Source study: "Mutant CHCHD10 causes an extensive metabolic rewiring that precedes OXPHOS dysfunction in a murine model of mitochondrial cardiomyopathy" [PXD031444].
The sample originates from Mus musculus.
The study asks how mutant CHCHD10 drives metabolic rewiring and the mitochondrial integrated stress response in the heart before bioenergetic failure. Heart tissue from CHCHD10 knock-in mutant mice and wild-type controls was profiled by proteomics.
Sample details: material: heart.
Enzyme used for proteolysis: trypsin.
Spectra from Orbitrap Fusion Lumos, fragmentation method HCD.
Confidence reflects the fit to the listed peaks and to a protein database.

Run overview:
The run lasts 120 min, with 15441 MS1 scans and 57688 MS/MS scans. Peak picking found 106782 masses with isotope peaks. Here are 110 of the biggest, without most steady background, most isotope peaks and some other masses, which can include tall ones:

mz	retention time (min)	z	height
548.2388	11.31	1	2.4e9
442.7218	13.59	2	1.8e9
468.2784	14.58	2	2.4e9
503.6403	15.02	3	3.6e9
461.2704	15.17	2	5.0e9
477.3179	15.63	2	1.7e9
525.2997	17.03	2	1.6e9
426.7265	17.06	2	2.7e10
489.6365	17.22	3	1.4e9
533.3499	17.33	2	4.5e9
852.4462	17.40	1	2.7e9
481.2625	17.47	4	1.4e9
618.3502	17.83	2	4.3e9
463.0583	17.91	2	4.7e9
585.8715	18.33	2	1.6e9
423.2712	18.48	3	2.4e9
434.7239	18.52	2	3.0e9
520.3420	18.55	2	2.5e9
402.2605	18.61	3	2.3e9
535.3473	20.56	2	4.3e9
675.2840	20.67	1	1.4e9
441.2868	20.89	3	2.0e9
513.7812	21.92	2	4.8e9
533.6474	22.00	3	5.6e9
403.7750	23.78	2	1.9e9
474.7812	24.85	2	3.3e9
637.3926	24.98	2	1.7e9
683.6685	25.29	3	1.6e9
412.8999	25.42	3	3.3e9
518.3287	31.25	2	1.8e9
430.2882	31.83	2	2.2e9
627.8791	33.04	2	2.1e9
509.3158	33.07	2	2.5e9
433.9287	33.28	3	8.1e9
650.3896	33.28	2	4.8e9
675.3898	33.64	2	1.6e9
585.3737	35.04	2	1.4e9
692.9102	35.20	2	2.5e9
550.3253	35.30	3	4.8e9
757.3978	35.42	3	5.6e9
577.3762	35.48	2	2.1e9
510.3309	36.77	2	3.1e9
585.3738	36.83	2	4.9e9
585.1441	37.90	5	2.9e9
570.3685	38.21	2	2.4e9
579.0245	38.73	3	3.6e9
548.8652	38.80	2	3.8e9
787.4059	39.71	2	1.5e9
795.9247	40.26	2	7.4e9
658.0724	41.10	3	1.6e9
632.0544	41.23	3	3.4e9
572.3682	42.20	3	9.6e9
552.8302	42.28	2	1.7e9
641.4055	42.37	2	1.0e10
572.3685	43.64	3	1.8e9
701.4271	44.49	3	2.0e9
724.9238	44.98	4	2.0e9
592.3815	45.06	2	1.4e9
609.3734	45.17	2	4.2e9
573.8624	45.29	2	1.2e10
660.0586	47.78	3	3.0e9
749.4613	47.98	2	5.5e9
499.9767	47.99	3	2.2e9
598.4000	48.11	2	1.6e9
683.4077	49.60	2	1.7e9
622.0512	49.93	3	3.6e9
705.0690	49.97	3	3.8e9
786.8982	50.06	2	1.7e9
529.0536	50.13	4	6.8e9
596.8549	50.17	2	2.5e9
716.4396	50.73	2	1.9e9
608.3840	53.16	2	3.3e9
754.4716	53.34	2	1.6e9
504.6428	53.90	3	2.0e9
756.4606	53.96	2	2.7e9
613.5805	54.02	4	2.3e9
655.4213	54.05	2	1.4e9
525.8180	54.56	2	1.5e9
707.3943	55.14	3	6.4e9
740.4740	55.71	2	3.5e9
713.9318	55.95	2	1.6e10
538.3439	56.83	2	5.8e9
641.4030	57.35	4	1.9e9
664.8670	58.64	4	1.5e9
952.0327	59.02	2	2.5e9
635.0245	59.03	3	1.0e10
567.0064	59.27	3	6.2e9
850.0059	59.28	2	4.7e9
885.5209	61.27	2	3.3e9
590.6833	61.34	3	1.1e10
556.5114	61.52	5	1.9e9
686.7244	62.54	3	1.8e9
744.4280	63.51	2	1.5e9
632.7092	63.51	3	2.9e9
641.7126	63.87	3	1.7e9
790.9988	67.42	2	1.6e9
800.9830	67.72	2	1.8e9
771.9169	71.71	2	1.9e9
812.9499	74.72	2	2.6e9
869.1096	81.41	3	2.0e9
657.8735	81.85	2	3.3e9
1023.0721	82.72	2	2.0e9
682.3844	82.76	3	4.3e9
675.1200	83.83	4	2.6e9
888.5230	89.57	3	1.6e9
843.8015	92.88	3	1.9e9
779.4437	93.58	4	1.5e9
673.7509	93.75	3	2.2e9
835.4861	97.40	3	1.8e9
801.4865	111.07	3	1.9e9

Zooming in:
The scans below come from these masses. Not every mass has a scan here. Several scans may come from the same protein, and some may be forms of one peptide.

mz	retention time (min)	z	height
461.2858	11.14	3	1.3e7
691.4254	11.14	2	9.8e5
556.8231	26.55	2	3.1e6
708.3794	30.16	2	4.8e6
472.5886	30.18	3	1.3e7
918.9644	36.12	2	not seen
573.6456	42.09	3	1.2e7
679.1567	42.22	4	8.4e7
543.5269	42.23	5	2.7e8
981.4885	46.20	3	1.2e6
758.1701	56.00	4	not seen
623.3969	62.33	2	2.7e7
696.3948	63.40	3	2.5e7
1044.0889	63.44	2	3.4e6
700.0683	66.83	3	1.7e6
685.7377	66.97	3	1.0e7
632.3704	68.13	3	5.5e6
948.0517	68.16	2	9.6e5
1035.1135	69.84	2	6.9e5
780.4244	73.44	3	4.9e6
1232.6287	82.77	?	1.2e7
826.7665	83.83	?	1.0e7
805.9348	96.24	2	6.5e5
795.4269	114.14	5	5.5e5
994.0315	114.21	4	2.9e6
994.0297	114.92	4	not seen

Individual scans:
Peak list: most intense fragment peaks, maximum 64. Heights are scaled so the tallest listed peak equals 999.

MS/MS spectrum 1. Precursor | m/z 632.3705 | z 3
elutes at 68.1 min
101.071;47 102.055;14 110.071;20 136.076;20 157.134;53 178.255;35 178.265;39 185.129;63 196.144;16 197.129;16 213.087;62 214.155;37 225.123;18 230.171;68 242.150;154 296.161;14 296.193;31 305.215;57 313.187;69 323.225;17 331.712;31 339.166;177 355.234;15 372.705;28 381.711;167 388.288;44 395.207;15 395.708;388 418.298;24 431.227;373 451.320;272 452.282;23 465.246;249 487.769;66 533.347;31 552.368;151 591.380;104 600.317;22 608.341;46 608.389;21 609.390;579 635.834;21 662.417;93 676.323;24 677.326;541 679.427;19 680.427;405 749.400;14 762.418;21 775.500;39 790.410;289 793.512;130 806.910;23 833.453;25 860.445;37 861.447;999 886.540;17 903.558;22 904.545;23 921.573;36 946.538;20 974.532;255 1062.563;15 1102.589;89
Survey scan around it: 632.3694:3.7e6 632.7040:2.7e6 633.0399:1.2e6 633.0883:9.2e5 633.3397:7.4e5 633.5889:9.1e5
Ion assignments: 451.320 [y1 +K[TMTpro]]; 552.368 [y2 +T]; 609.390 [y3 +G]; 680.427 [y4 +A]; 793.512 [y5 +L]; 921.573 [y6 +Q]; 465.246 [b1 +[TMTpro]-C[Carbamidomethyl]]; 677.326 [b3 +PD]; 790.410 [b4 +I]; 861.447 [b5 +A]; 974.532 [b6 +I]; 1102.589 [b7 +Q]; 591.380 [y3-H2O]; 296.193 [y3-H2O(2+)]; 662.417 [y4-H2O]; 331.712 [y4-H2O(2+)]; 775.500 [y5-H2O]; 903.558 [y6-H2O]; 904.545 [y6-NH3]; 452.282 [y6-H2O(2+)]; 762.418 [a4]; 833.453 [a5]; 946.538 [a6]; 157.134 [internal-IA-CO]; 185.129 [internal-IA]; 213.087 [internal-PD]; 214.155 [internal-IQ-CO]; 242.150 [internal-IQ]; 313.187 [internal-AIQ]; 355.234 [internal-IQL]; 101.071 [imm(Q)]; 305.215 [tag ion]
Call: [TMTpro]-C[Carbamidomethyl]PDIAIQLAGTK[TMTpro], probability 0.99
Source protein: Glutathione synthetase (Gss, P51855)

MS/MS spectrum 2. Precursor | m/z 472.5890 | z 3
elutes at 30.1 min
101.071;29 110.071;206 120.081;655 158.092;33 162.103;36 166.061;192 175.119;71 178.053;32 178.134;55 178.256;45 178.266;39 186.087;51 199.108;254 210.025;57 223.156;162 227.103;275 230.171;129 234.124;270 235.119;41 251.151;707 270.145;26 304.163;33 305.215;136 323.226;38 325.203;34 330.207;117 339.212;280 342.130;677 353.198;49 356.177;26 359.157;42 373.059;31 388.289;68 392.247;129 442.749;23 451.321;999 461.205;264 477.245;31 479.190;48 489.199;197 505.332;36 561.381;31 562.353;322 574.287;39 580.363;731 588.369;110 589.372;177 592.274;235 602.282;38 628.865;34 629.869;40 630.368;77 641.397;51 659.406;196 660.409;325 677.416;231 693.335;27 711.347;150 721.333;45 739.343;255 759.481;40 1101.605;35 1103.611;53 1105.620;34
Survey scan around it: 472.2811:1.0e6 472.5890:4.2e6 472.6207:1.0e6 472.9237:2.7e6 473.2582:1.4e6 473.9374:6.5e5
Ion assignments: 451.321 [y1 +K[TMTpro]]; 580.363 [y2 +E]; 677.416 [y3 +P]; 339.212 [y3(2+)]; 251.151 [b2 +LH]; 477.245 [b4 +PE]; 592.274 [b5 +D]; 739.343 [b6 +F]; 562.353 [y2-H2O]; 659.406 [y3-H2O]; 330.207 [y3-H2O(2+)]; 721.333 [b6-H2O]; 223.156 [a2]; 711.347 [a6]; 199.108 [internal-PE-CO]; 227.103 [internal-PE]; 235.119 [internal-HP]; 342.130 [internal-PED]; 479.190 [internal-HPED]; 489.199 [internal-PEDF]; 110.071 [imm(H)]; 120.081 [imm(F)]; 305.215 [tag ion]
Call: LHPEDFPEK[TMTpro], probability 0.99
Source protein: NADH dehydrogenase [ubiquinone] 1 subunit C2 (Ndufc2, Q9CQ54)

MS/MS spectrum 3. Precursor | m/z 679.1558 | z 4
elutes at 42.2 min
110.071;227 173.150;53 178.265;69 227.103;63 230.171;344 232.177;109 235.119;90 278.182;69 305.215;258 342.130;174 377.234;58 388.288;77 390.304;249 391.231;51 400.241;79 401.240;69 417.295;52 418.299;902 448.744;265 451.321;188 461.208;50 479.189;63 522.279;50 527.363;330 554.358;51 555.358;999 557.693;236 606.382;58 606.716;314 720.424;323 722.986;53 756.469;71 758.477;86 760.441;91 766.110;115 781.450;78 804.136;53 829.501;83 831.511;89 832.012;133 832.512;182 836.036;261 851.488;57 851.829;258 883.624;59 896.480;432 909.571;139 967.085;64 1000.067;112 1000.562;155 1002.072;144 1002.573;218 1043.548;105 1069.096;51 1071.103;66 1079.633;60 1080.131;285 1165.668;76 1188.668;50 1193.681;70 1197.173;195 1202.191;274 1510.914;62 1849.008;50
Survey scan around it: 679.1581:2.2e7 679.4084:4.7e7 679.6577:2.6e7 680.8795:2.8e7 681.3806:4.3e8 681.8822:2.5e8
Ion assignments: 451.321 [y1 +K[TMTpro]]; 883.624 [y2 +K[TMTpro]]; 722.986 [y4(2+) +K[TMTpro]E]; 836.036 [y6(2+) +PE]; 557.693 [y6(3+)]; 909.571 [y7(2+) +F]; 606.716 [y7(3+)]; 967.085 [y8(2+) +D]; 1080.131 [y10(2+) +PE]; 720.424 [y10(3+)]; 766.110 [y11(3+) +H]; 418.299 [b1 +[TMTpro]-L]; 555.358 [b2 +H]; 278.182 [b2(2+)]; 781.450 [b4 +PE]; 391.231 [b4(2+)]; 896.480 [b5 +D]; 448.744 [b5(2+)]; 1043.548 [b6 +F]; 522.279 [b6(2+)]; 390.304 [a1]; 527.363 [a2]; 227.103 [internal-PE]; 235.119 [internal-HP]; 342.130 [internal-PED]; 479.189 [internal-HPED]; 110.071 [imm(H)]; 305.215 [tag ion]
Call: [TMTpro]-LHPEDFPEK[TMTpro]EK[TMTpro]K[TMTpro], probability 0.99
Source protein: NADH dehydrogenase [ubiquinone] 1 subunit C2 (Ndufc2, Q9CQ54)

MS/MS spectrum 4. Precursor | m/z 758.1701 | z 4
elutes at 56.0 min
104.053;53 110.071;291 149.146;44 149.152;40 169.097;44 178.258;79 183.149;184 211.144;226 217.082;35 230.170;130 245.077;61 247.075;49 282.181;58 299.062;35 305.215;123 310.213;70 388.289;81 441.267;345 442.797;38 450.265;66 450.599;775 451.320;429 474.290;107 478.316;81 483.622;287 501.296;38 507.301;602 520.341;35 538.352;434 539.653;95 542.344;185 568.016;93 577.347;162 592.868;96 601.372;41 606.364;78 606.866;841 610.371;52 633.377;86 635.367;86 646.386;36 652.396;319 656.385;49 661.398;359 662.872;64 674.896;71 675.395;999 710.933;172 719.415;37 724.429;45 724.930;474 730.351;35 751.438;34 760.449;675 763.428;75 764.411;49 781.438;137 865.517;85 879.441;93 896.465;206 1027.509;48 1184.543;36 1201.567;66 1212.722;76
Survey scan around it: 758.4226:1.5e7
Ion assignments: 451.320 [y1 +K[TMTpro]]; 538.352 [y2 +S]; 652.396 [y3 +N]; 781.438 [y4 +E]; 896.465 [y5 +D]; 1027.509 [y6 +M]; 1201.567 [y8 +SS]; 442.797 [b2(2+) +[TMTpro]-K[TMTpro]F]; 478.316 [b3(2+) +A]; 542.344 [b4(2+) +Q]; 1212.722 [b5 +E]; 606.866 [b5(2+)]; 675.395 [b6(2+) +H]; 450.599 [b6(3+)]; 724.930 [b7(2+) +V]; 483.622 [b7(3+)]; 760.449 [b8(2+) +A]; 507.301 [b8(3+)]; 539.653 [b9(3+) +P]; 865.517 [b10(2+) +L]; 577.347 [b10(3+)]; 610.371 [b11(3+) +V]; 520.341 [y2-H2O]; 635.367 [y3-NH3]; 763.428 [y4-H2O]; 764.411 [y4-NH3]; 879.441 [y5-NH3]; 1184.543 [y8-NH3]; 751.438 [b8-H2O(2+)]; 169.097 [internal-AP]; 183.149 [internal-PL-CO]; 211.144 [internal-PL]; 217.082 [internal-DE-CO]; 245.077 [internal-DE]; 247.075 [internal-MD]; 282.181 [internal-APL]; 310.213 [internal-PLV]; 104.053 [imm(M)]; 110.071 [imm(H)]; 305.215 [tag ion]
Call: [TMTpro]-K[TMTpro]FAQEHVAPLVSSMDENSK[TMTpro], probability 0.99
Source protein: Short/branched chain specific acyl-CoA dehydrogenase, mitochondrial (Acadsb, Q9DBL1)

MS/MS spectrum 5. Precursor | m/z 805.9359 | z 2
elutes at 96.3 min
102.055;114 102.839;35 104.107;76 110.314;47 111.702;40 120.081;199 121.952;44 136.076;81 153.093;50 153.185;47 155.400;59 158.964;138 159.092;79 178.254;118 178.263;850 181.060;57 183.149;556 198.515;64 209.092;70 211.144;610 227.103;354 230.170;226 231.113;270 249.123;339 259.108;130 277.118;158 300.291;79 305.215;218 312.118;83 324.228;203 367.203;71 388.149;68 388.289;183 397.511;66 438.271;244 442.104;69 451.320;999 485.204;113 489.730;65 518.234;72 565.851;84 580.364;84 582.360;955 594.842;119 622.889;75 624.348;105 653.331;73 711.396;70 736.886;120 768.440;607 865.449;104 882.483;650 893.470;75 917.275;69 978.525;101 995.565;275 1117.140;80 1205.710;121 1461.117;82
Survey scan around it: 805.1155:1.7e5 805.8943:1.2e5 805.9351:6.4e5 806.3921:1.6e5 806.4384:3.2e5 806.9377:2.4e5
Ion assignments: -
Call: no peptide assigned

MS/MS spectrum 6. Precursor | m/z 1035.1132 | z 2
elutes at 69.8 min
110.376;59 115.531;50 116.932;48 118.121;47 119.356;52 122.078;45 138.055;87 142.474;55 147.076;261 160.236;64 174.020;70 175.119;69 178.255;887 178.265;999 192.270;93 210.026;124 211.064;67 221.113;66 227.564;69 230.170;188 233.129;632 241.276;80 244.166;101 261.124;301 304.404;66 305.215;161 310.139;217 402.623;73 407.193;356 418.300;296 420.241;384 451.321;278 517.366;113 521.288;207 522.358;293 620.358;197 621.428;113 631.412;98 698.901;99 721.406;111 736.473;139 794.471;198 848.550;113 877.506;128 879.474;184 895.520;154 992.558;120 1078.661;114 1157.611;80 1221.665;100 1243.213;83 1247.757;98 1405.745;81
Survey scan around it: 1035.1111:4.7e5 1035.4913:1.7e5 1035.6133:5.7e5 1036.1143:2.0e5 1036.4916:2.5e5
Ion assignments: 451.321 [y1 +K[TMTpro]]; 522.358 [y2 +A]; 621.428 [y3 +V]; 848.550 [y5 +LN]; 1247.757 [y10]; 420.241 [b1 +[TMTpro]-D]; 521.288 [b2 +T]; 620.358 [b3 +V]; 721.406 [b4 +T]; 879.474 [b6 +TG]; 992.558 [b7 +L]; 1221.665 [b10 +TGA]; 305.215 [tag ion]
Call: [TMTpro]-DTVTTGLTGALNVAK[TMTpro], probability 0.50; [TMTpro]-DTVTTGLTGAINVAK[TMTpro], probability 0.50
Source protein: Perilipin-4 (Plin4, O88492)

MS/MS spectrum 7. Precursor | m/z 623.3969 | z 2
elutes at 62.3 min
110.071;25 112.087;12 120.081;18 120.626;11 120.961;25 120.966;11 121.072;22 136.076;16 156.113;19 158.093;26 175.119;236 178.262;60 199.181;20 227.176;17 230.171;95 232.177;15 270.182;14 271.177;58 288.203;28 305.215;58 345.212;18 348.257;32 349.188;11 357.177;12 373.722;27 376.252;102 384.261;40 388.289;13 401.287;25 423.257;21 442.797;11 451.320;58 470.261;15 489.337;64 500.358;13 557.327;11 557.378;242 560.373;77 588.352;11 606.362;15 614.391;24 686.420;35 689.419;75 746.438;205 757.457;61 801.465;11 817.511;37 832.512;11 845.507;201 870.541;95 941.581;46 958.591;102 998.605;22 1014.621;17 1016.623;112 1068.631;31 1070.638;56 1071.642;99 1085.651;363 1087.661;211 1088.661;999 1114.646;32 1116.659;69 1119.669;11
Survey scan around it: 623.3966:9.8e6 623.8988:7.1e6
Ion assignments: 175.119 [y1 +R]; 288.203 [y2 +L]; 401.287 [y3 +L]; 500.358 [y4 +V]; 557.378 [y5 +G]; 686.420 [y6 +E]; 757.457 [y7 +A]; 870.541 [y8 +L]; 376.252 [b1 +[TMTpro]-A]; 489.337 [b2 +L]; 560.373 [b3 +A]; 689.419 [b4 +E]; 746.438 [b5 +G]; 845.507 [b6 +V]; 958.591 [b7 +L]; 158.093 [y1-NH3]; 271.177 [y2-NH3]; 384.261 [y3-NH3]; 348.257 [a1]; 817.511 [a6]; 614.391 [parent-H2O(2+)]; 270.182 [internal-GVL]; 357.177 [internal-AEGV]; 112.087 [imm(R-NH3)]; 305.215 [tag ion]
Call: [TMTpro]-ALAEGVLLR, probability 0.99
Source protein: Glutathione synthetase (Gss, P51855)

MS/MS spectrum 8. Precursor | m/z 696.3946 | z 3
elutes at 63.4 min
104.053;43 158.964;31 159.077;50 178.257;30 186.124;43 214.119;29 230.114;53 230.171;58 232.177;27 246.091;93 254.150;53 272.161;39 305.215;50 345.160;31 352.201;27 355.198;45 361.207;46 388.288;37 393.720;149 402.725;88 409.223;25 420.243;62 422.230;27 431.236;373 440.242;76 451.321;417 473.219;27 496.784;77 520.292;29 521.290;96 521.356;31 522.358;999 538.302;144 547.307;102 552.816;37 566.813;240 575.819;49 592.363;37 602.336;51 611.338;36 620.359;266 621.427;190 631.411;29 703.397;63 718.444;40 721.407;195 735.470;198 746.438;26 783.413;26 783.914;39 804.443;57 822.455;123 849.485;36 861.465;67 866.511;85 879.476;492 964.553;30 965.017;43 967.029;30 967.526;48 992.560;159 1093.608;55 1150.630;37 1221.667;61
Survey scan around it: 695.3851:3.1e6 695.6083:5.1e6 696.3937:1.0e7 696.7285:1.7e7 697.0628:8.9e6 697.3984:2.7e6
Ion assignments: 451.321 [y1 +K[TMTpro]]; 522.358 [y2 +A]; 621.427 [y3 +V]; 735.470 [y4 +N]; 866.511 [y5 +M]; 420.243 [b1 +[TMTpro]-D]; 521.290 [b2 +T]; 620.359 [b3 +V]; 721.407 [b4 +T]; 822.455 [b5 +T]; 879.476 [b6 +G]; 992.560 [b7 +L]; 1093.608 [b8 +T]; 1150.630 [b9 +G]; 1221.667 [b10 +A]; 718.444 [y4-NH3]; 849.485 [y5-NH3]; 703.397 [b4-H2O]; 804.443 [b5-H2O]; 861.465 [b6-H2O]; 592.363 [a3]; 159.077 [internal-TG]; 186.124 [internal-NV-CO]; 214.119 [internal-NV]; 230.114 [internal-TGA]; 246.091 [internal-MN]; 254.150 [internal-TGL-H2O]; 272.161 [internal-TGL]; 345.160 [internal-MNV]; 104.053 [imm(M)]; 305.215 [tag ion]
Call: [TMTpro]-DTVTTGLTGAMNVAK[TMTpro], probability 0.99
Source protein: Perilipin-4 (Plin4, O88492)

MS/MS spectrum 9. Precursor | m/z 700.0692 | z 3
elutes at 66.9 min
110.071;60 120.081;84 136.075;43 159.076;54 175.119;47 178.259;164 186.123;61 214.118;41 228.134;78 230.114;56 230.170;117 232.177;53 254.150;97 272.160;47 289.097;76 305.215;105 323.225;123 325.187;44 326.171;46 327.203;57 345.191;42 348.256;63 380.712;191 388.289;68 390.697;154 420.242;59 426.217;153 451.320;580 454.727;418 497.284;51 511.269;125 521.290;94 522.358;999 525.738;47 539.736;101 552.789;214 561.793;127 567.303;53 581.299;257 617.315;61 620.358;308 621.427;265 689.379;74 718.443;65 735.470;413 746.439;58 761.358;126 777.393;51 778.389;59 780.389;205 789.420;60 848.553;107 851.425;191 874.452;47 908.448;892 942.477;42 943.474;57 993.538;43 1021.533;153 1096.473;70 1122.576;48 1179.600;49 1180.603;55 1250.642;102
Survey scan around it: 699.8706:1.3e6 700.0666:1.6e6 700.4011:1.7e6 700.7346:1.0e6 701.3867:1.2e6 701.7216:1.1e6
Ion assignments: 451.320 [y1 +K[TMTpro]]; 522.358 [y2 +A]; 621.427 [y3 +V]; 735.470 [y4 +N]; 848.553 [y5 +I]; 420.242 [b1 +[TMTpro]-D]; 521.290 [b2 +T]; 620.358 [b3 +V]; 780.389 [b4 +C[Carbamidomethyl]]; 851.425 [b5 +A]; 908.448 [b6 +G]; 1021.533 [b7 +L]; 1122.576 [b8 +T]; 1179.600 [b9 +G]; 1250.642 [b10 +A]; 718.443 [y4-NH3]; 993.538 [a7]; 159.076 [internal-TG]; 186.123 [internal-NV-CO]; 214.118 [internal-NV]; 228.134 [internal-IN]; 230.114 [internal-TGA]; 254.150 [internal-GLT-H2O]; 272.160 [internal-GLT]; 289.097 [internal-C[Carbamidomethyl]AG]; 327.203 [internal-INV]; 305.215 [tag ion]; 1180.603 [b9 isotope]
Call: [TMTpro]-DTVC[Carbamidomethyl]AGLTGAINVAK[TMTpro], probability 0.99
Source protein: Perilipin-4 (Plin4, O88492)

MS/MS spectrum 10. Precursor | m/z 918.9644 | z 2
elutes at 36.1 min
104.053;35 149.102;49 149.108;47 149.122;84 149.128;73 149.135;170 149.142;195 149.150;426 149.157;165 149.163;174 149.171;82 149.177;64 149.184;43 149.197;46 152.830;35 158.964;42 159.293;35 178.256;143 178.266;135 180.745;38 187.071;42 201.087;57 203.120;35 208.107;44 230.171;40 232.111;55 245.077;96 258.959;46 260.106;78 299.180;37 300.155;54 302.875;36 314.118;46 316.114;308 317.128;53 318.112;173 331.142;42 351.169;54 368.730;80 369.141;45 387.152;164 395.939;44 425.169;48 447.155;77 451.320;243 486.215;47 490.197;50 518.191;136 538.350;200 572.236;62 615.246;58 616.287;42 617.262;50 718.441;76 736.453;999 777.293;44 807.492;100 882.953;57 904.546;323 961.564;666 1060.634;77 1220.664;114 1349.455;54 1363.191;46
Ion assignments: 451.320 [y1 +K[TMTpro]]; 538.350 [y2 +S]; 736.453 [y4 +PT]; 807.492 [y5 +A]; 904.546 [y6 +P]; 961.564 [y7 +G]; 1060.634 [y8 +V]; 1220.664 [y9 +C[Carbamidomethyl]]; 318.112 [b3 +MAD]; 447.155 [b4 +E]; 518.191 [b5 +A]; 617.262 [b6 +V]; 777.293 [b7 +C[Carbamidomethyl]]; 718.441 [y4-H2O]; 490.197 [a5]; 187.071 [internal-AD]; 201.087 [internal-EA]; 232.111 [internal-VC[Carbamidomethyl]-CO]; 245.077 [internal-DE]; 260.106 [internal-VC[Carbamidomethyl]]; 300.155 [internal-EAV]; 316.114 [internal-ADE]; 317.128 [internal-C[Carbamidomethyl]VG]; 331.142 [internal-AVC[Carbamidomethyl]]; 387.152 [internal-ADEA]; 104.053 [imm(M)]
Call: MADEAVC[Carbamidomethyl]VGPAPTSK[TMTpro], probability 0.99
Source protein: Propionyl-CoA carboxylase alpha chain, mitochondrial (Pcca, Q91ZA3)

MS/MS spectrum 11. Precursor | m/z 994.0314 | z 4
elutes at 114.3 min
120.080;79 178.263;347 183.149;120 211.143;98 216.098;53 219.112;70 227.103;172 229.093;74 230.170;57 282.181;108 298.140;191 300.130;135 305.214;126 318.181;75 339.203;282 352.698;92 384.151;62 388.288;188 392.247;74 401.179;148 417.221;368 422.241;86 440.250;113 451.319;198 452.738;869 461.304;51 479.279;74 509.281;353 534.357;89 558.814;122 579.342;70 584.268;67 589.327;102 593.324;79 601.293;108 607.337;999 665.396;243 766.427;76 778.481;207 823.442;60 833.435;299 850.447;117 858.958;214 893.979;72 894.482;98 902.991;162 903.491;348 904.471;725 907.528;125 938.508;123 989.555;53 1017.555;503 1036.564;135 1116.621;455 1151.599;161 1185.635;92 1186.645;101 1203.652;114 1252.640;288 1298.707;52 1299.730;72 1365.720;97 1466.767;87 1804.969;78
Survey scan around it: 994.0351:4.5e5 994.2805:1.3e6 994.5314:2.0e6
Ion assignments: 451.319 [y1 +K[TMTpro]]; 392.247 [b1 +[TMTpro]-S]; 479.279 [b2 +S]; 607.337 [b3 +Q]; 833.435 [b5 +PE]; 904.471 [b6 +A]; 1017.555 [b7 +L]; 1116.621 [b8 +V]; 1203.652 [b9 +S]; 665.396 [y3-CH4SO]; 778.481 [y4-CH4SO]; 907.528 [y5-CH4SO]; 1036.564 [y6-CH4SO]; 1151.599 [y7-CH4SO]; 1252.640 [y8-CH4SO]; 1365.720 [y9-CH4SO]; 1466.767 [y10-CH4SO]; 1804.969 [y13-CH4SO]; 589.327 [b3-H2O]; 1185.635 [b9-H2O]; 579.342 [a3]; 989.555 [a7]; 282.181 [internal-APL]; 298.140 [internal-PEA]; 300.130 [internal-NNA]; 318.181 [internal-VAF]; 339.203 [internal-PLQ]; 401.179 [internal-TNNA]; 440.250 [internal-PLQT]; 120.080 [imm(F)]; 305.214 [tag ion]; 1186.645 [b9-H2O isotope]
Call: [TMTpro]-SSQPEALVSLTNNAVAFAPLQTLTDEEIM[Oxidation]MK[TMTpro], probability 0.50; [TMTpro]-SSQPEALVSLTNNAVAFAPLQTLTDEEIMM[Oxidation]K[TMTpro], probability 0.40
Source protein: Short/branched chain specific acyl-CoA dehydrogenase, mitochondrial (Acadsb, Q9DBL1)

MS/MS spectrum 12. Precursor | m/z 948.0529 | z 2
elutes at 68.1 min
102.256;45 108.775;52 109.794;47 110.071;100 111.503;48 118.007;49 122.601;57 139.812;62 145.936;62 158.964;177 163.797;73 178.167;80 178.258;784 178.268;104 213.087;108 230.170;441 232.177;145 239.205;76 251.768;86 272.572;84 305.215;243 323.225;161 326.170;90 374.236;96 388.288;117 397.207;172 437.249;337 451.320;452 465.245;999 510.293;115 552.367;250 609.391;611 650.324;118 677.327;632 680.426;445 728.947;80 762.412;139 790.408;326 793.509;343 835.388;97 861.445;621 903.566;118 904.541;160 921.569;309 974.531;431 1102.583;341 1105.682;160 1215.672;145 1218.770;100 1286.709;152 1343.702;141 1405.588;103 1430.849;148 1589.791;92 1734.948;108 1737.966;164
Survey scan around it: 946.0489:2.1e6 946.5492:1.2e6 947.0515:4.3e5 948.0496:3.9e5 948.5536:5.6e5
The same neutral mass as scan 1, in a different charge state and at about the same time. Recurring here: scan 1's b6, b7, y1, y2, y3, y4, y5 and y6.
Ion assignments: 451.320 [y1 +K[TMTpro]]; 552.367 [y2 +T]; 609.391 [y3 +G]; 680.426 [y4 +A]; 793.509 [y5 +L]; 921.569 [y6 +Q]; 1105.682 [y8 +AI]; 1218.770 [y9 +I]; 1430.849 [y11 +PD]; 465.245 [b1 +[TMTpro]-C[Carbamidomethyl]]; 677.327 [b3 +PD]; 790.408 [b4 +I]; 861.445 [b5 +A]; 974.531 [b6 +I]; 1102.583 [b7 +Q]; 1215.672 [b8 +L]; 1286.709 [b9 +A]; 903.566 [y6-H2O]; 904.541 [y6-NH3]; 437.249 [a1]; 762.412 [a4]; 213.087 [internal-PD]; 326.170 [internal-PDI]; 397.207 [internal-PDIA]; 510.293 [internal-PDIAI]; 305.215 [tag ion]
Call: [TMTpro]-C[Carbamidomethyl]PDIAIQLAGTK[TMTpro], probability 0.99
Source protein: Glutathione synthetase (Gss, P51855)

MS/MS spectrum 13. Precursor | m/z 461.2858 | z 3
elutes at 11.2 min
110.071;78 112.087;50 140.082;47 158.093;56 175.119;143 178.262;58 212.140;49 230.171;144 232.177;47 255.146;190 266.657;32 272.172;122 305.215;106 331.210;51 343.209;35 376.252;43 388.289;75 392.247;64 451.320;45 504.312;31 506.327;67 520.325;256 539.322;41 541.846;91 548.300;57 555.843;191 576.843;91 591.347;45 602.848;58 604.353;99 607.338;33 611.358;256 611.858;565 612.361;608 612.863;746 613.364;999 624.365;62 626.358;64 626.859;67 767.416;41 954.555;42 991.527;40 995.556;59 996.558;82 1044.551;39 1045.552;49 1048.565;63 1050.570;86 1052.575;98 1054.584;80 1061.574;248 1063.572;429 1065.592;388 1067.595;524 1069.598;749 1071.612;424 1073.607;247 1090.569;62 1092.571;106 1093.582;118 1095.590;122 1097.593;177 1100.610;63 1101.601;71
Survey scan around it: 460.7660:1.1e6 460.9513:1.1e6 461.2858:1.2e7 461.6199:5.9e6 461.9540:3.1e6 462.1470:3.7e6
Ion assignments: 175.119 [y1 +R]; 272.172 [y2 +P]; 343.209 [y3 +A]; 392.247 [b1 +[TMTpro]-S]; 607.338 [b4 +TGG]; 520.325 [b5(2+) +K[TMTpro]]; 555.843 [b6(2+) +A]; 158.093 [y1-NH3]; 255.146 [y2-NH3]; 112.087 [imm(R-NH3)]; 305.215 [tag ion]
Call: [TMTpro]-STGGK[TMTpro]APR, probability 0.90
Source protein: Histone H3.3 (H3-3a, P84244) (or a close relative)

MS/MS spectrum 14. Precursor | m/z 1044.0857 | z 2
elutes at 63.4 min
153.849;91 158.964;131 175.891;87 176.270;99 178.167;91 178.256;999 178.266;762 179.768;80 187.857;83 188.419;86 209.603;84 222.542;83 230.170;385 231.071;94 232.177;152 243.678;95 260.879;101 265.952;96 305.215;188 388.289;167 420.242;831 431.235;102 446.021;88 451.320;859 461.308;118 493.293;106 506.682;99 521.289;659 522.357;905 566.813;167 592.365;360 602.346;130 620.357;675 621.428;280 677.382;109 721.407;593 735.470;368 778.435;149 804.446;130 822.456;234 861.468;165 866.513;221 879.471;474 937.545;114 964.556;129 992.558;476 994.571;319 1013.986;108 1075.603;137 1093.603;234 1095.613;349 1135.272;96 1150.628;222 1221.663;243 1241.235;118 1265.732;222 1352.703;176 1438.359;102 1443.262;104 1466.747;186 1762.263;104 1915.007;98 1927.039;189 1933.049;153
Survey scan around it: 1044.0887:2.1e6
Same neutral mass as scan 8, at another charge and at about the same time. Shared peaks include scan 8's b8, b9, b10, y1, y2, y3, y4 and y5.
Ion assignments: 451.320 [y1 +K[TMTpro]]; 522.357 [y2 +A]; 621.428 [y3 +V]; 735.470 [y4 +N]; 866.513 [y5 +M]; 937.545 [y6 +A]; 994.571 [y7 +G]; 1095.613 [y8 +T]; 1265.732 [y10 +GL]; 420.242 [b1 +[TMTpro]-D]; 521.289 [b2 +T]; 620.357 [b3 +V]; 721.407 [b4 +T]; 822.456 [b5 +T]; 879.471 [b6 +G]; 992.558 [b7 +L]; 1093.603 [b8 +T]; 1150.628 [b9 +G]; 1221.663 [b10 +A]; 1352.703 [b11 +M]; 1466.747 [b12 +N]; 602.346 [b3-H2O]; 804.446 [b5-H2O]; 861.468 [b6-H2O]; 1075.603 [b8-H2O]; 493.293 [a2]; 592.365 [a3]; 305.215 [tag ion]
Call: [TMTpro]-DTVTTGLTGAMNVAK[TMTpro], probability 0.99
Source protein: Perilipin-4 (Plin4, O88492)

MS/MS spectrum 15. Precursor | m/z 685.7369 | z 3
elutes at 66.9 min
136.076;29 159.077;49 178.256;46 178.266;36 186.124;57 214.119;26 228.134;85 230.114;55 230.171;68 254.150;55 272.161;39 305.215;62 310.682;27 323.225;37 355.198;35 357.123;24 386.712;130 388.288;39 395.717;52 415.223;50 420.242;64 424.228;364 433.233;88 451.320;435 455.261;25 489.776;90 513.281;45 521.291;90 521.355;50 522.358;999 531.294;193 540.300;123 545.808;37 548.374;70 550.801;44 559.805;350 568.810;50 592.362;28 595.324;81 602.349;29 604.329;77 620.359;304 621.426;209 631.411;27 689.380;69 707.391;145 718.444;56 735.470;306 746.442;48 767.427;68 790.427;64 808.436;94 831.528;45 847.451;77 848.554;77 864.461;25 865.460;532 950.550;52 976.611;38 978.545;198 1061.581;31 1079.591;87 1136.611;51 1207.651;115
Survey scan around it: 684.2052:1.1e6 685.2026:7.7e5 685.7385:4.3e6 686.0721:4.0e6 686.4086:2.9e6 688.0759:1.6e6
Ion assignments: 451.320 [y1 +K[TMTpro]]; 522.358 [y2 +A]; 621.426 [y3 +V]; 735.470 [y4 +N]; 848.554 [y5 +L]; 976.611 [y7 +GA]; 420.242 [b1 +[TMTpro]-D]; 521.291 [b2 +T]; 620.359 [b3 +V]; 707.391 [b4 +S]; 808.436 [b5 +T]; 865.460 [b6 +G]; 978.545 [b7 +L]; 1079.591 [b8 +T]; 1136.611 [b9 +G]; 1207.651 [b10 +A]; 718.444 [y4-NH3]; 831.528 [y5-NH3]; 602.349 [b3-H2O]; 689.380 [b4-H2O]; 790.427 [b5-H2O]; 847.451 [b6-H2O]; 1061.581 [b8-H2O]; 592.362 [a3]; 950.550 [a7]; 159.077 [internal-TG]; 186.124 [internal-NV-CO]; 214.119 [internal-NV]; 228.134 [internal-LN]; 230.114 [internal-TGA]; 254.150 [internal-TGL-H2O]; 272.161 [internal-TGL]; 305.215 [tag ion]
Call: [TMTpro]-DTVSTGLTGALNVAK[TMTpro], probability 0.99
Source protein: a variant or close relative of Perilipin-4 (Plin4, O88492)

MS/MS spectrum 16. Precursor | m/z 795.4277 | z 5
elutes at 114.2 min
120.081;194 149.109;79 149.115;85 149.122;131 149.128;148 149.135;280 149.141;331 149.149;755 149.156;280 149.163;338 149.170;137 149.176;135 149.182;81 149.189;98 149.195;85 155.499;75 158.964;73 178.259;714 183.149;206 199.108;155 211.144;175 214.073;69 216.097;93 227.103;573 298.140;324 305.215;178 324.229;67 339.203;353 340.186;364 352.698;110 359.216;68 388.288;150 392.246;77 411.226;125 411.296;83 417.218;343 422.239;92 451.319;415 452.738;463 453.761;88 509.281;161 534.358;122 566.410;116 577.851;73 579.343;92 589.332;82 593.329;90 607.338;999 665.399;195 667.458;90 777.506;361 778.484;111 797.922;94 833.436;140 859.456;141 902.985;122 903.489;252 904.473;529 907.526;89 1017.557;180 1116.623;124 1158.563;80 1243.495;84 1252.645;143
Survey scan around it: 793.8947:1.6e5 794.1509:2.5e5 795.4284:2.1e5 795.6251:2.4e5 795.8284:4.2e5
Ion assignments: 451.319 [y1 +K[TMTpro]]; 392.246 [b1 +[TMTpro]-S]; 607.338 [b3 +SQ]; 833.436 [b5 +PE]; 904.473 [b6 +A]; 1017.557 [b7 +L]; 1116.623 [b8 +V]; 665.399 [y3-CH4SO]; 778.484 [y4-CH4SO]; 907.526 [y5-CH4SO]; 1252.645 [y8-CH4SO]; 589.332 [b3-H2O]; 579.343 [a3]; 298.140 [internal-PEA]; 339.203 [internal-PLQ]; 411.226 [internal-PEAL]; 120.081 [imm(F)]; 305.215 [tag ion]
Call: [TMTpro]-SSQPEALVSLTNNAVAFAPLQTLTDEEIM[Oxidation]MK[TMTpro], probability 0.35; [TMTpro]-SSQPEALVSLTNNAVAFAPLQTLTDEEIMM[Oxidation]K[TMTpro], probability 0.25
Source protein: Short/branched chain specific acyl-CoA dehydrogenase, mitochondrial (Acadsb, Q9DBL1), if the peptide is right

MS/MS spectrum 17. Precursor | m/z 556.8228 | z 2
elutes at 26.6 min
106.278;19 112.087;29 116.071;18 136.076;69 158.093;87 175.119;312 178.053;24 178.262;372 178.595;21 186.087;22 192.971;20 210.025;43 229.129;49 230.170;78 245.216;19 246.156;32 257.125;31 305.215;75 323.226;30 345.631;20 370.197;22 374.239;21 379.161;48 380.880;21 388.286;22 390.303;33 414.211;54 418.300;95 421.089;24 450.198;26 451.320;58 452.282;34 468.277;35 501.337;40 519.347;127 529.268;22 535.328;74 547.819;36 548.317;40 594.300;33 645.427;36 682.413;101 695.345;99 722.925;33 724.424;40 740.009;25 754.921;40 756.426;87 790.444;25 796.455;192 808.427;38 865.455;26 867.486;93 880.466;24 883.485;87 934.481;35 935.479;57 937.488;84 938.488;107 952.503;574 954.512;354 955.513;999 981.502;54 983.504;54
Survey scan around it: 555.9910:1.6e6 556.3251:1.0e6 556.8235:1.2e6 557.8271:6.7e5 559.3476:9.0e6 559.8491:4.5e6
Ion assignments: 175.119 [y1 +R]; 246.156 [y2 +A]; 594.300 [y5 +YNA]; 695.345 [y6 +T]; 418.300 [b1 +[TMTpro]-L]; 519.347 [b2 +T]; 682.413 [b3 +Y]; 796.455 [b4 +N]; 867.486 [b5 +A]; 158.093 [y1-NH3]; 229.129 [y2-NH3]; 414.211 [y4-NH3]; 501.337 [b2-H2O]; 390.303 [a1]; 547.819 [parent-H2O(2+)]; 548.317 [parent-NH3(2+)]; 257.125 [internal-NAA]; 379.161 [internal-TYN]; 450.198 [internal-TYNA]; 112.087 [imm(R-NH3)]; 136.076 [imm(Y)]; 305.215 [tag ion]
Call: [TMTpro]-LTYNAAR, probability 0.99
Source protein: Short/branched chain specific acyl-CoA dehydrogenase, mitochondrial (Acadsb, Q9DBL1)

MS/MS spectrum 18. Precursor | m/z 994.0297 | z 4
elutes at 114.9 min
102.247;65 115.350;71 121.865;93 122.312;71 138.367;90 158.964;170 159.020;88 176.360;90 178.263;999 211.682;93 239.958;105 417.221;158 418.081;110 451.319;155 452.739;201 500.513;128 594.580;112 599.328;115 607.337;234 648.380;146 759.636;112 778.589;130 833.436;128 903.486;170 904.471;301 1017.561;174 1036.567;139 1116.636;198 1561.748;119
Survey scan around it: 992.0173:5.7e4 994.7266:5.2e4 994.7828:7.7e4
Ion assignments: 451.319 [y1 +K[TMTpro]]; 607.337 [b3 +[TMTpro]-SSQ]; 833.436 [b5 +PE]; 904.471 [b6 +A]; 1017.561 [b7 +L]; 1116.636 [b8 +V]; 1036.567 [y6-CH4SO]
Call: [TMTpro]-SSQPEALVSLTNNAVAFAPLQTLTDEEIM[Oxidation]MK[TMTpro], probability 0.30; [TMTpro]-SSQPEALVSLTNNAVAFAPLQTLTDEEIMM[Oxidation]K[TMTpro], probability 0.25
Source protein: Short/branched chain specific acyl-CoA dehydrogenase, mitochondrial (Acadsb, Q9DBL1), if the peptide is right

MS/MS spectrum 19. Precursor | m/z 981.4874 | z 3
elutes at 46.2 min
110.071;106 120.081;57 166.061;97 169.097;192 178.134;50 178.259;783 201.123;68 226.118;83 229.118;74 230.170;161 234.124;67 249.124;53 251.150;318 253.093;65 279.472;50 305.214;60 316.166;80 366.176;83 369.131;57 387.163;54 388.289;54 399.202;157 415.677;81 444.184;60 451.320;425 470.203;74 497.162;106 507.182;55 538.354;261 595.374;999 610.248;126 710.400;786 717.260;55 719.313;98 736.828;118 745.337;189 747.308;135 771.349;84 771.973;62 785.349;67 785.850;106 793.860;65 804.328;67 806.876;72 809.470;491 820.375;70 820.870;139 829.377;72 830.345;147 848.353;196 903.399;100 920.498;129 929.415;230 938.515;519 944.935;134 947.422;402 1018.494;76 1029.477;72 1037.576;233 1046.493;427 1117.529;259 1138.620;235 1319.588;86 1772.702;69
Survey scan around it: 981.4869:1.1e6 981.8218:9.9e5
Ion assignments: 451.320 [y1 +K[TMTpro]]; 538.354 [y2 +S]; 595.374 [y3 +G]; 710.400 [y4 +D]; 809.470 [y5 +V]; 938.515 [y6 +E]; 1037.576 [y7 +V]; 1138.620 [y8 +T]; 251.150 [b2 +LH]; 366.176 [b3 +D]; 610.248 [b5 +ED]; 747.308 [b6 +H]; 848.353 [b7 +T]; 947.422 [b8 +V]; 1046.493 [b9 +V]; 1117.529 [b10 +A]; 745.337 [b14(2+)]; 793.860 [b15(2+) +P]; 829.377 [b16(2+) +A]; 920.498 [y6-H2O]; 830.345 [b7-H2O]; 415.677 [b7-H2O(2+)]; 929.415 [b8-H2O]; 736.828 [b14-NH3(2+)]; 785.349 [b15-NH3(2+)]; 820.375 [b16-H2O(2+)]; 820.870 [b16-NH3(2+)]; 944.935 [b18-NH3(2+)]; 719.313 [a6]; 1018.494 [a9]; 169.097 [internal-PA]; 201.123 [internal-TV]; 226.118 [internal-GPA]; 229.118 [internal-VE]; 249.124 [internal-FT]; 253.093 [internal-HD]; 316.166 [internal-PAF]; 387.163 [internal-ASNN]; 497.162 [internal-HDED]; 110.071 [imm(H)]; 120.081 [imm(F)]; 305.214 [tag ion]; 785.850 [b15-NH3(2+) isotope]
Call: LHDEDHTVVASNNGPAFTVEVDGSK[TMTpro], probability 0.99
Source protein: Propionyl-CoA carboxylase alpha chain, mitochondrial (Pcca, Q91ZA3)

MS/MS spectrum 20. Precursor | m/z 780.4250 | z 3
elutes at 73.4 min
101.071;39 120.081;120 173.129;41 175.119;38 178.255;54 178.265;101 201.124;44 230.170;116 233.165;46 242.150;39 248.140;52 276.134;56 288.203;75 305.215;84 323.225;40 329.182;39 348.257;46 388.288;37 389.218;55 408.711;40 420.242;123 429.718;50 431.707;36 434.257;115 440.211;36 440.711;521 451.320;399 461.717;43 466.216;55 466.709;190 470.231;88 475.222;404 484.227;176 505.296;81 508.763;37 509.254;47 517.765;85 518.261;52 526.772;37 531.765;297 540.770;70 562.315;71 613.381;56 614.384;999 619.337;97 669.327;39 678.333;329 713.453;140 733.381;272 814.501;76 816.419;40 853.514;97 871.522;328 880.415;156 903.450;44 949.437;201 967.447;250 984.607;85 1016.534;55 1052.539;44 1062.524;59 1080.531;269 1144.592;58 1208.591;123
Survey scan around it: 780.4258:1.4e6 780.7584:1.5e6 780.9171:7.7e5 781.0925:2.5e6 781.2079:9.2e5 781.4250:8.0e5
Ion assignments: 451.320 [y1 +K[TMTpro]]; 614.384 [y2 +Y]; 713.453 [y3 +V]; 814.501 [y4 +T]; 871.522 [y5 +G]; 984.607 [y6 +L]; 434.257 [b1 +[TMTpro]-E]; 505.296 [b2 +A]; 562.315 [b3 +G]; 619.337 [b4 +G]; 733.381 [b5 +N]; 880.415 [b6 +M[Oxidation]]; 967.447 [b7 +S]; 1080.531 [b8 +I]; 1208.591 [b9 +Q]; 853.514 [y5-H2O]; 816.419 [b6-CH4SO]; 903.450 [b7-CH4SO]; 949.437 [b7-H2O]; 1016.534 [b8-CH4SO]; 1062.524 [b8-H2O]; 1144.592 [b9-CH4SO]; 1052.539 [a8]; 173.129 [internal-SI-CO]; 201.124 [internal-SI]; 242.150 [internal-IQ]; 248.140 [internal-QF-CO]; 276.134 [internal-QF]; 329.182 [internal-SIQ]; 389.218 [internal-IQF]; 101.071 [imm(Q)]; 120.081 [imm(F)]; 305.215 [tag ion]
Call: [TMTpro]-EAGGNM[Oxidation]SIQFLGTVYK[TMTpro], probability 0.99
Source protein: Propionyl-CoA carboxylase alpha chain, mitochondrial (Pcca, Q91ZA3)

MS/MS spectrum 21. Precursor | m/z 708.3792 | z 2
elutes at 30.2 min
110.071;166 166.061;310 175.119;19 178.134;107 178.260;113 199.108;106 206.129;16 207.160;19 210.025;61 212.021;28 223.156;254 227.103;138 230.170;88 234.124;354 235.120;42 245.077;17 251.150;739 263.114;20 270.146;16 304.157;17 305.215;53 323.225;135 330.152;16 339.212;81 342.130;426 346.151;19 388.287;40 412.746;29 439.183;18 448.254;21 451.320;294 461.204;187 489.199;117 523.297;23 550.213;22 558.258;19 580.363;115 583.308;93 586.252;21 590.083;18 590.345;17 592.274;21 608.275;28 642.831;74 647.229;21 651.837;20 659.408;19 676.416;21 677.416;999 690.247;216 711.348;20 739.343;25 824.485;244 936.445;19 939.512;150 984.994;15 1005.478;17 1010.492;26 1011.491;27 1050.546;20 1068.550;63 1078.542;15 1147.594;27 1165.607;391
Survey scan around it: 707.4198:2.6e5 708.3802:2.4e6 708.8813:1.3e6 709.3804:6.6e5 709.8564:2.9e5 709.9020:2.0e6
The same neutral mass as scan 2, in a different charge state and at about the same time. Shared peaks include scan 2's b2, b5, b6, y1, y2 and y3.
Ion assignments: 451.320 [y1 +K[TMTpro]]; 580.363 [y2 +E]; 677.416 [y3 +P]; 824.485 [y4 +F]; 412.746 [y4(2+)]; 939.512 [y5 +D]; 1068.550 [y6 +E]; 1165.607 [y7 +P]; 583.308 [y7(2+)]; 651.837 [y8(2+) +H]; 251.150 [b2 +LH]; 592.274 [b5 +PED]; 739.343 [b6 +F]; 659.408 [y3-H2O]; 1050.546 [y6-H2O]; 1147.594 [y7-H2O]; 642.831 [y8-H2O(2+)]; 223.156 [a2]; 711.348 [a6]; 199.108 [internal-PE-CO]; 227.103 [internal-PE]; 235.120 [internal-HP]; 245.077 [internal-ED]; 342.130 [internal-PED]; 489.199 [internal-PEDF]; 586.252 [internal-PEDFP]; 110.071 [imm(H)]; 305.215 [tag ion]
Call: LHPEDFPEK[TMTpro], probability 0.99
Source protein: NADH dehydrogenase [ubiquinone] 1 subunit C2 (Ndufc2, Q9CQ54)

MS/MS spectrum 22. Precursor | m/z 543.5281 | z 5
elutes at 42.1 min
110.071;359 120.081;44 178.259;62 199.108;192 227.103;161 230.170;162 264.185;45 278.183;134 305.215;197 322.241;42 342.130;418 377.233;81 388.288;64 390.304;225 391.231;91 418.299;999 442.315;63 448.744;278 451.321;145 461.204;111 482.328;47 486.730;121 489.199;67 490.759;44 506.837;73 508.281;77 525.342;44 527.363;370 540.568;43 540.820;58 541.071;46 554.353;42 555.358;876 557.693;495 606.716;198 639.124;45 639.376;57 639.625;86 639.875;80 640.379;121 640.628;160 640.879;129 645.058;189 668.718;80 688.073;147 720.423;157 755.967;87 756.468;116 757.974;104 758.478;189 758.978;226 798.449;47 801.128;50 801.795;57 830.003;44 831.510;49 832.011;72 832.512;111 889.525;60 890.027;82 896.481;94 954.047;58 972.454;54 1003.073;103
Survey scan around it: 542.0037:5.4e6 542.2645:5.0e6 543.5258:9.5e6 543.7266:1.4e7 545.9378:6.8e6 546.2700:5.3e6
The same neutral mass as scan 3, in a different charge state and at about the same time. Shared peaks include that scan's b2(2+), b4(2+), b5, b5(2+), y1, y6(3+), y7(3+) and y10(3+).
Ion assignments: 451.321 [y1 +K[TMTpro]]; 442.315 [y2(2+) +K[TMTpro]]; 506.837 [y3(2+) +E]; 482.328 [y4(3+) +K[TMTpro]]; 525.342 [y5(3+) +E]; 557.693 [y6(3+) +P]; 606.716 [y7(3+) +F]; 645.058 [y8(3+) +D]; 688.073 [y9(3+) +E]; 720.423 [y10(3+) +P]; 418.299 [b1 +[TMTpro]-L]; 555.358 [b2 +H]; 278.183 [b2(2+)]; 391.231 [b4(2+) +PE]; 896.481 [b5 +D]; 448.744 [b5(2+)]; 390.304 [a1]; 527.363 [a2]; 199.108 [internal-PE-CO]; 227.103 [internal-PE]; 342.130 [internal-PED]; 489.199 [internal-PEDF]; 110.071 [imm(H)]; 120.081 [imm(F)]; 305.215 [tag ion]
Call: [TMTpro]-LHPEDFPEK[TMTpro]EK[TMTpro]K[TMTpro], probability 0.99
Source protein: NADH dehydrogenase [ubiquinone] 1 subunit C2 (Ndufc2, Q9CQ54)

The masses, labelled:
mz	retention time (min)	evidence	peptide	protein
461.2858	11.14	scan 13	[TMTpro]-STGGK[TMTpro]APR	H3-3a (or a close relative)
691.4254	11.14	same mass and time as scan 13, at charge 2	[TMTpro]-STGGK[TMTpro]APR	H3-3a (or a close relative)
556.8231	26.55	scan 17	[TMTpro]-LTYNAAR	Acadsb
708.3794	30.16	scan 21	LHPEDFPEK[TMTpro]	Ndufc2
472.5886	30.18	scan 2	LHPEDFPEK[TMTpro]	Ndufc2
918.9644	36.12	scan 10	MADEAVC[Carbamidomethyl]VGPAPTSK[TMTpro]	Pcca
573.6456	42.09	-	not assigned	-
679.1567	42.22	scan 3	[TMTpro]-LHPEDFPEK[TMTpro]EK[TMTpro]K[TMTpro]	Ndufc2
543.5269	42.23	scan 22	[TMTpro]-LHPEDFPEK[TMTpro]EK[TMTpro]K[TMTpro]	Ndufc2
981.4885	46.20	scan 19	LHDEDHTVVASNNGPAFTVEVDGSK[TMTpro]	Pcca
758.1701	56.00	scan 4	[TMTpro]-K[TMTpro]FAQEHVAPLVSSMDENSK[TMTpro]	Acadsb
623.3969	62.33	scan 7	[TMTpro]-ALAEGVLLR	Gss
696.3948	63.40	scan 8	[TMTpro]-DTVTTGLTGAMNVAK[TMTpro]	Plin4
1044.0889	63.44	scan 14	[TMTpro]-DTVTTGLTGAMNVAK[TMTpro]	Plin4
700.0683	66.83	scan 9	[TMTpro]-DTVC[Carbamidomethyl]AGLTGAINVAK[TMTpro]	Plin4
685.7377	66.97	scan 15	[TMTpro]-DTVSTGLTGALNVAK[TMTpro]	a variant or close relative of Plin4
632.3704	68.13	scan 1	[TMTpro]-C[Carbamidomethyl]PDIAIQLAGTK[TMTpro]	Gss
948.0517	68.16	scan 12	[TMTpro]-C[Carbamidomethyl]PDIAIQLAGTK[TMTpro]	Gss
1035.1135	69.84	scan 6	[TMTpro]-DTVTTGLTGALNVAK[TMTpro] (I or L uncertain)	Plin4
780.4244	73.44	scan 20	[TMTpro]-EAGGNM[Oxidation]SIQFLGTVYK[TMTpro]	Pcca
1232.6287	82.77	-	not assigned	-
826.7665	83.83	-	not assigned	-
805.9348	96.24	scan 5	not assigned	-
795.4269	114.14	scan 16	[TMTpro]-SSQPEALVSLTNNAVAFAPLQTLTDEEIM[Oxidation]MK[TMTpro] (only a guess)	Acadsb, if the peptide is right
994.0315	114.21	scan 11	[TMTpro]-SSQPEALVSLTNNAVAFAPLQTLTDEEIM[Oxidation]MK[TMTpro] (site uncertain)	Acadsb
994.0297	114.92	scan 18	[TMTpro]-SSQPEALVSLTNNAVAFAPLQTLTDEEIM[Oxidation]MK[TMTpro] (only a guess)	Acadsb, if the peptide is right

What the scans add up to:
- Scans 1, 7 and 12: 2 peptides of Glutathione synthetase (Gss, P51855). These scans cover residues 26-34 and 294-305 of its 474 residues.
- Scans 2, 3, 21 and 22: 2 peptides of NADH dehydrogenase [ubiquinone] 1 subunit C2 (Ndufc2, Q9CQ54). These scans cover residues 96-107 of its 120 residues.
- Scans 4, 11 and 17: 3 peptides of Short/branched chain specific acyl-CoA dehydrogenase, mitochondrial (Acadsb, Q9DBL1). These scans cover residues 35-65, 70-88 and 349-355 of its 432 residues. Scans 16 and 18 may belong here too.
- Scans 6, 8, 9, 14 and 15: 4 peptides of Perilipin-4 (Plin4, O88492) or of its close relatives.
- Scans 10, 19 and 20: 3 peptides of Propionyl-CoA carboxylase alpha chain, mitochondrial (Pcca, Q91ZA3). These scans cover residues 101-115, 561-585 and 616-631 of its 724 residues.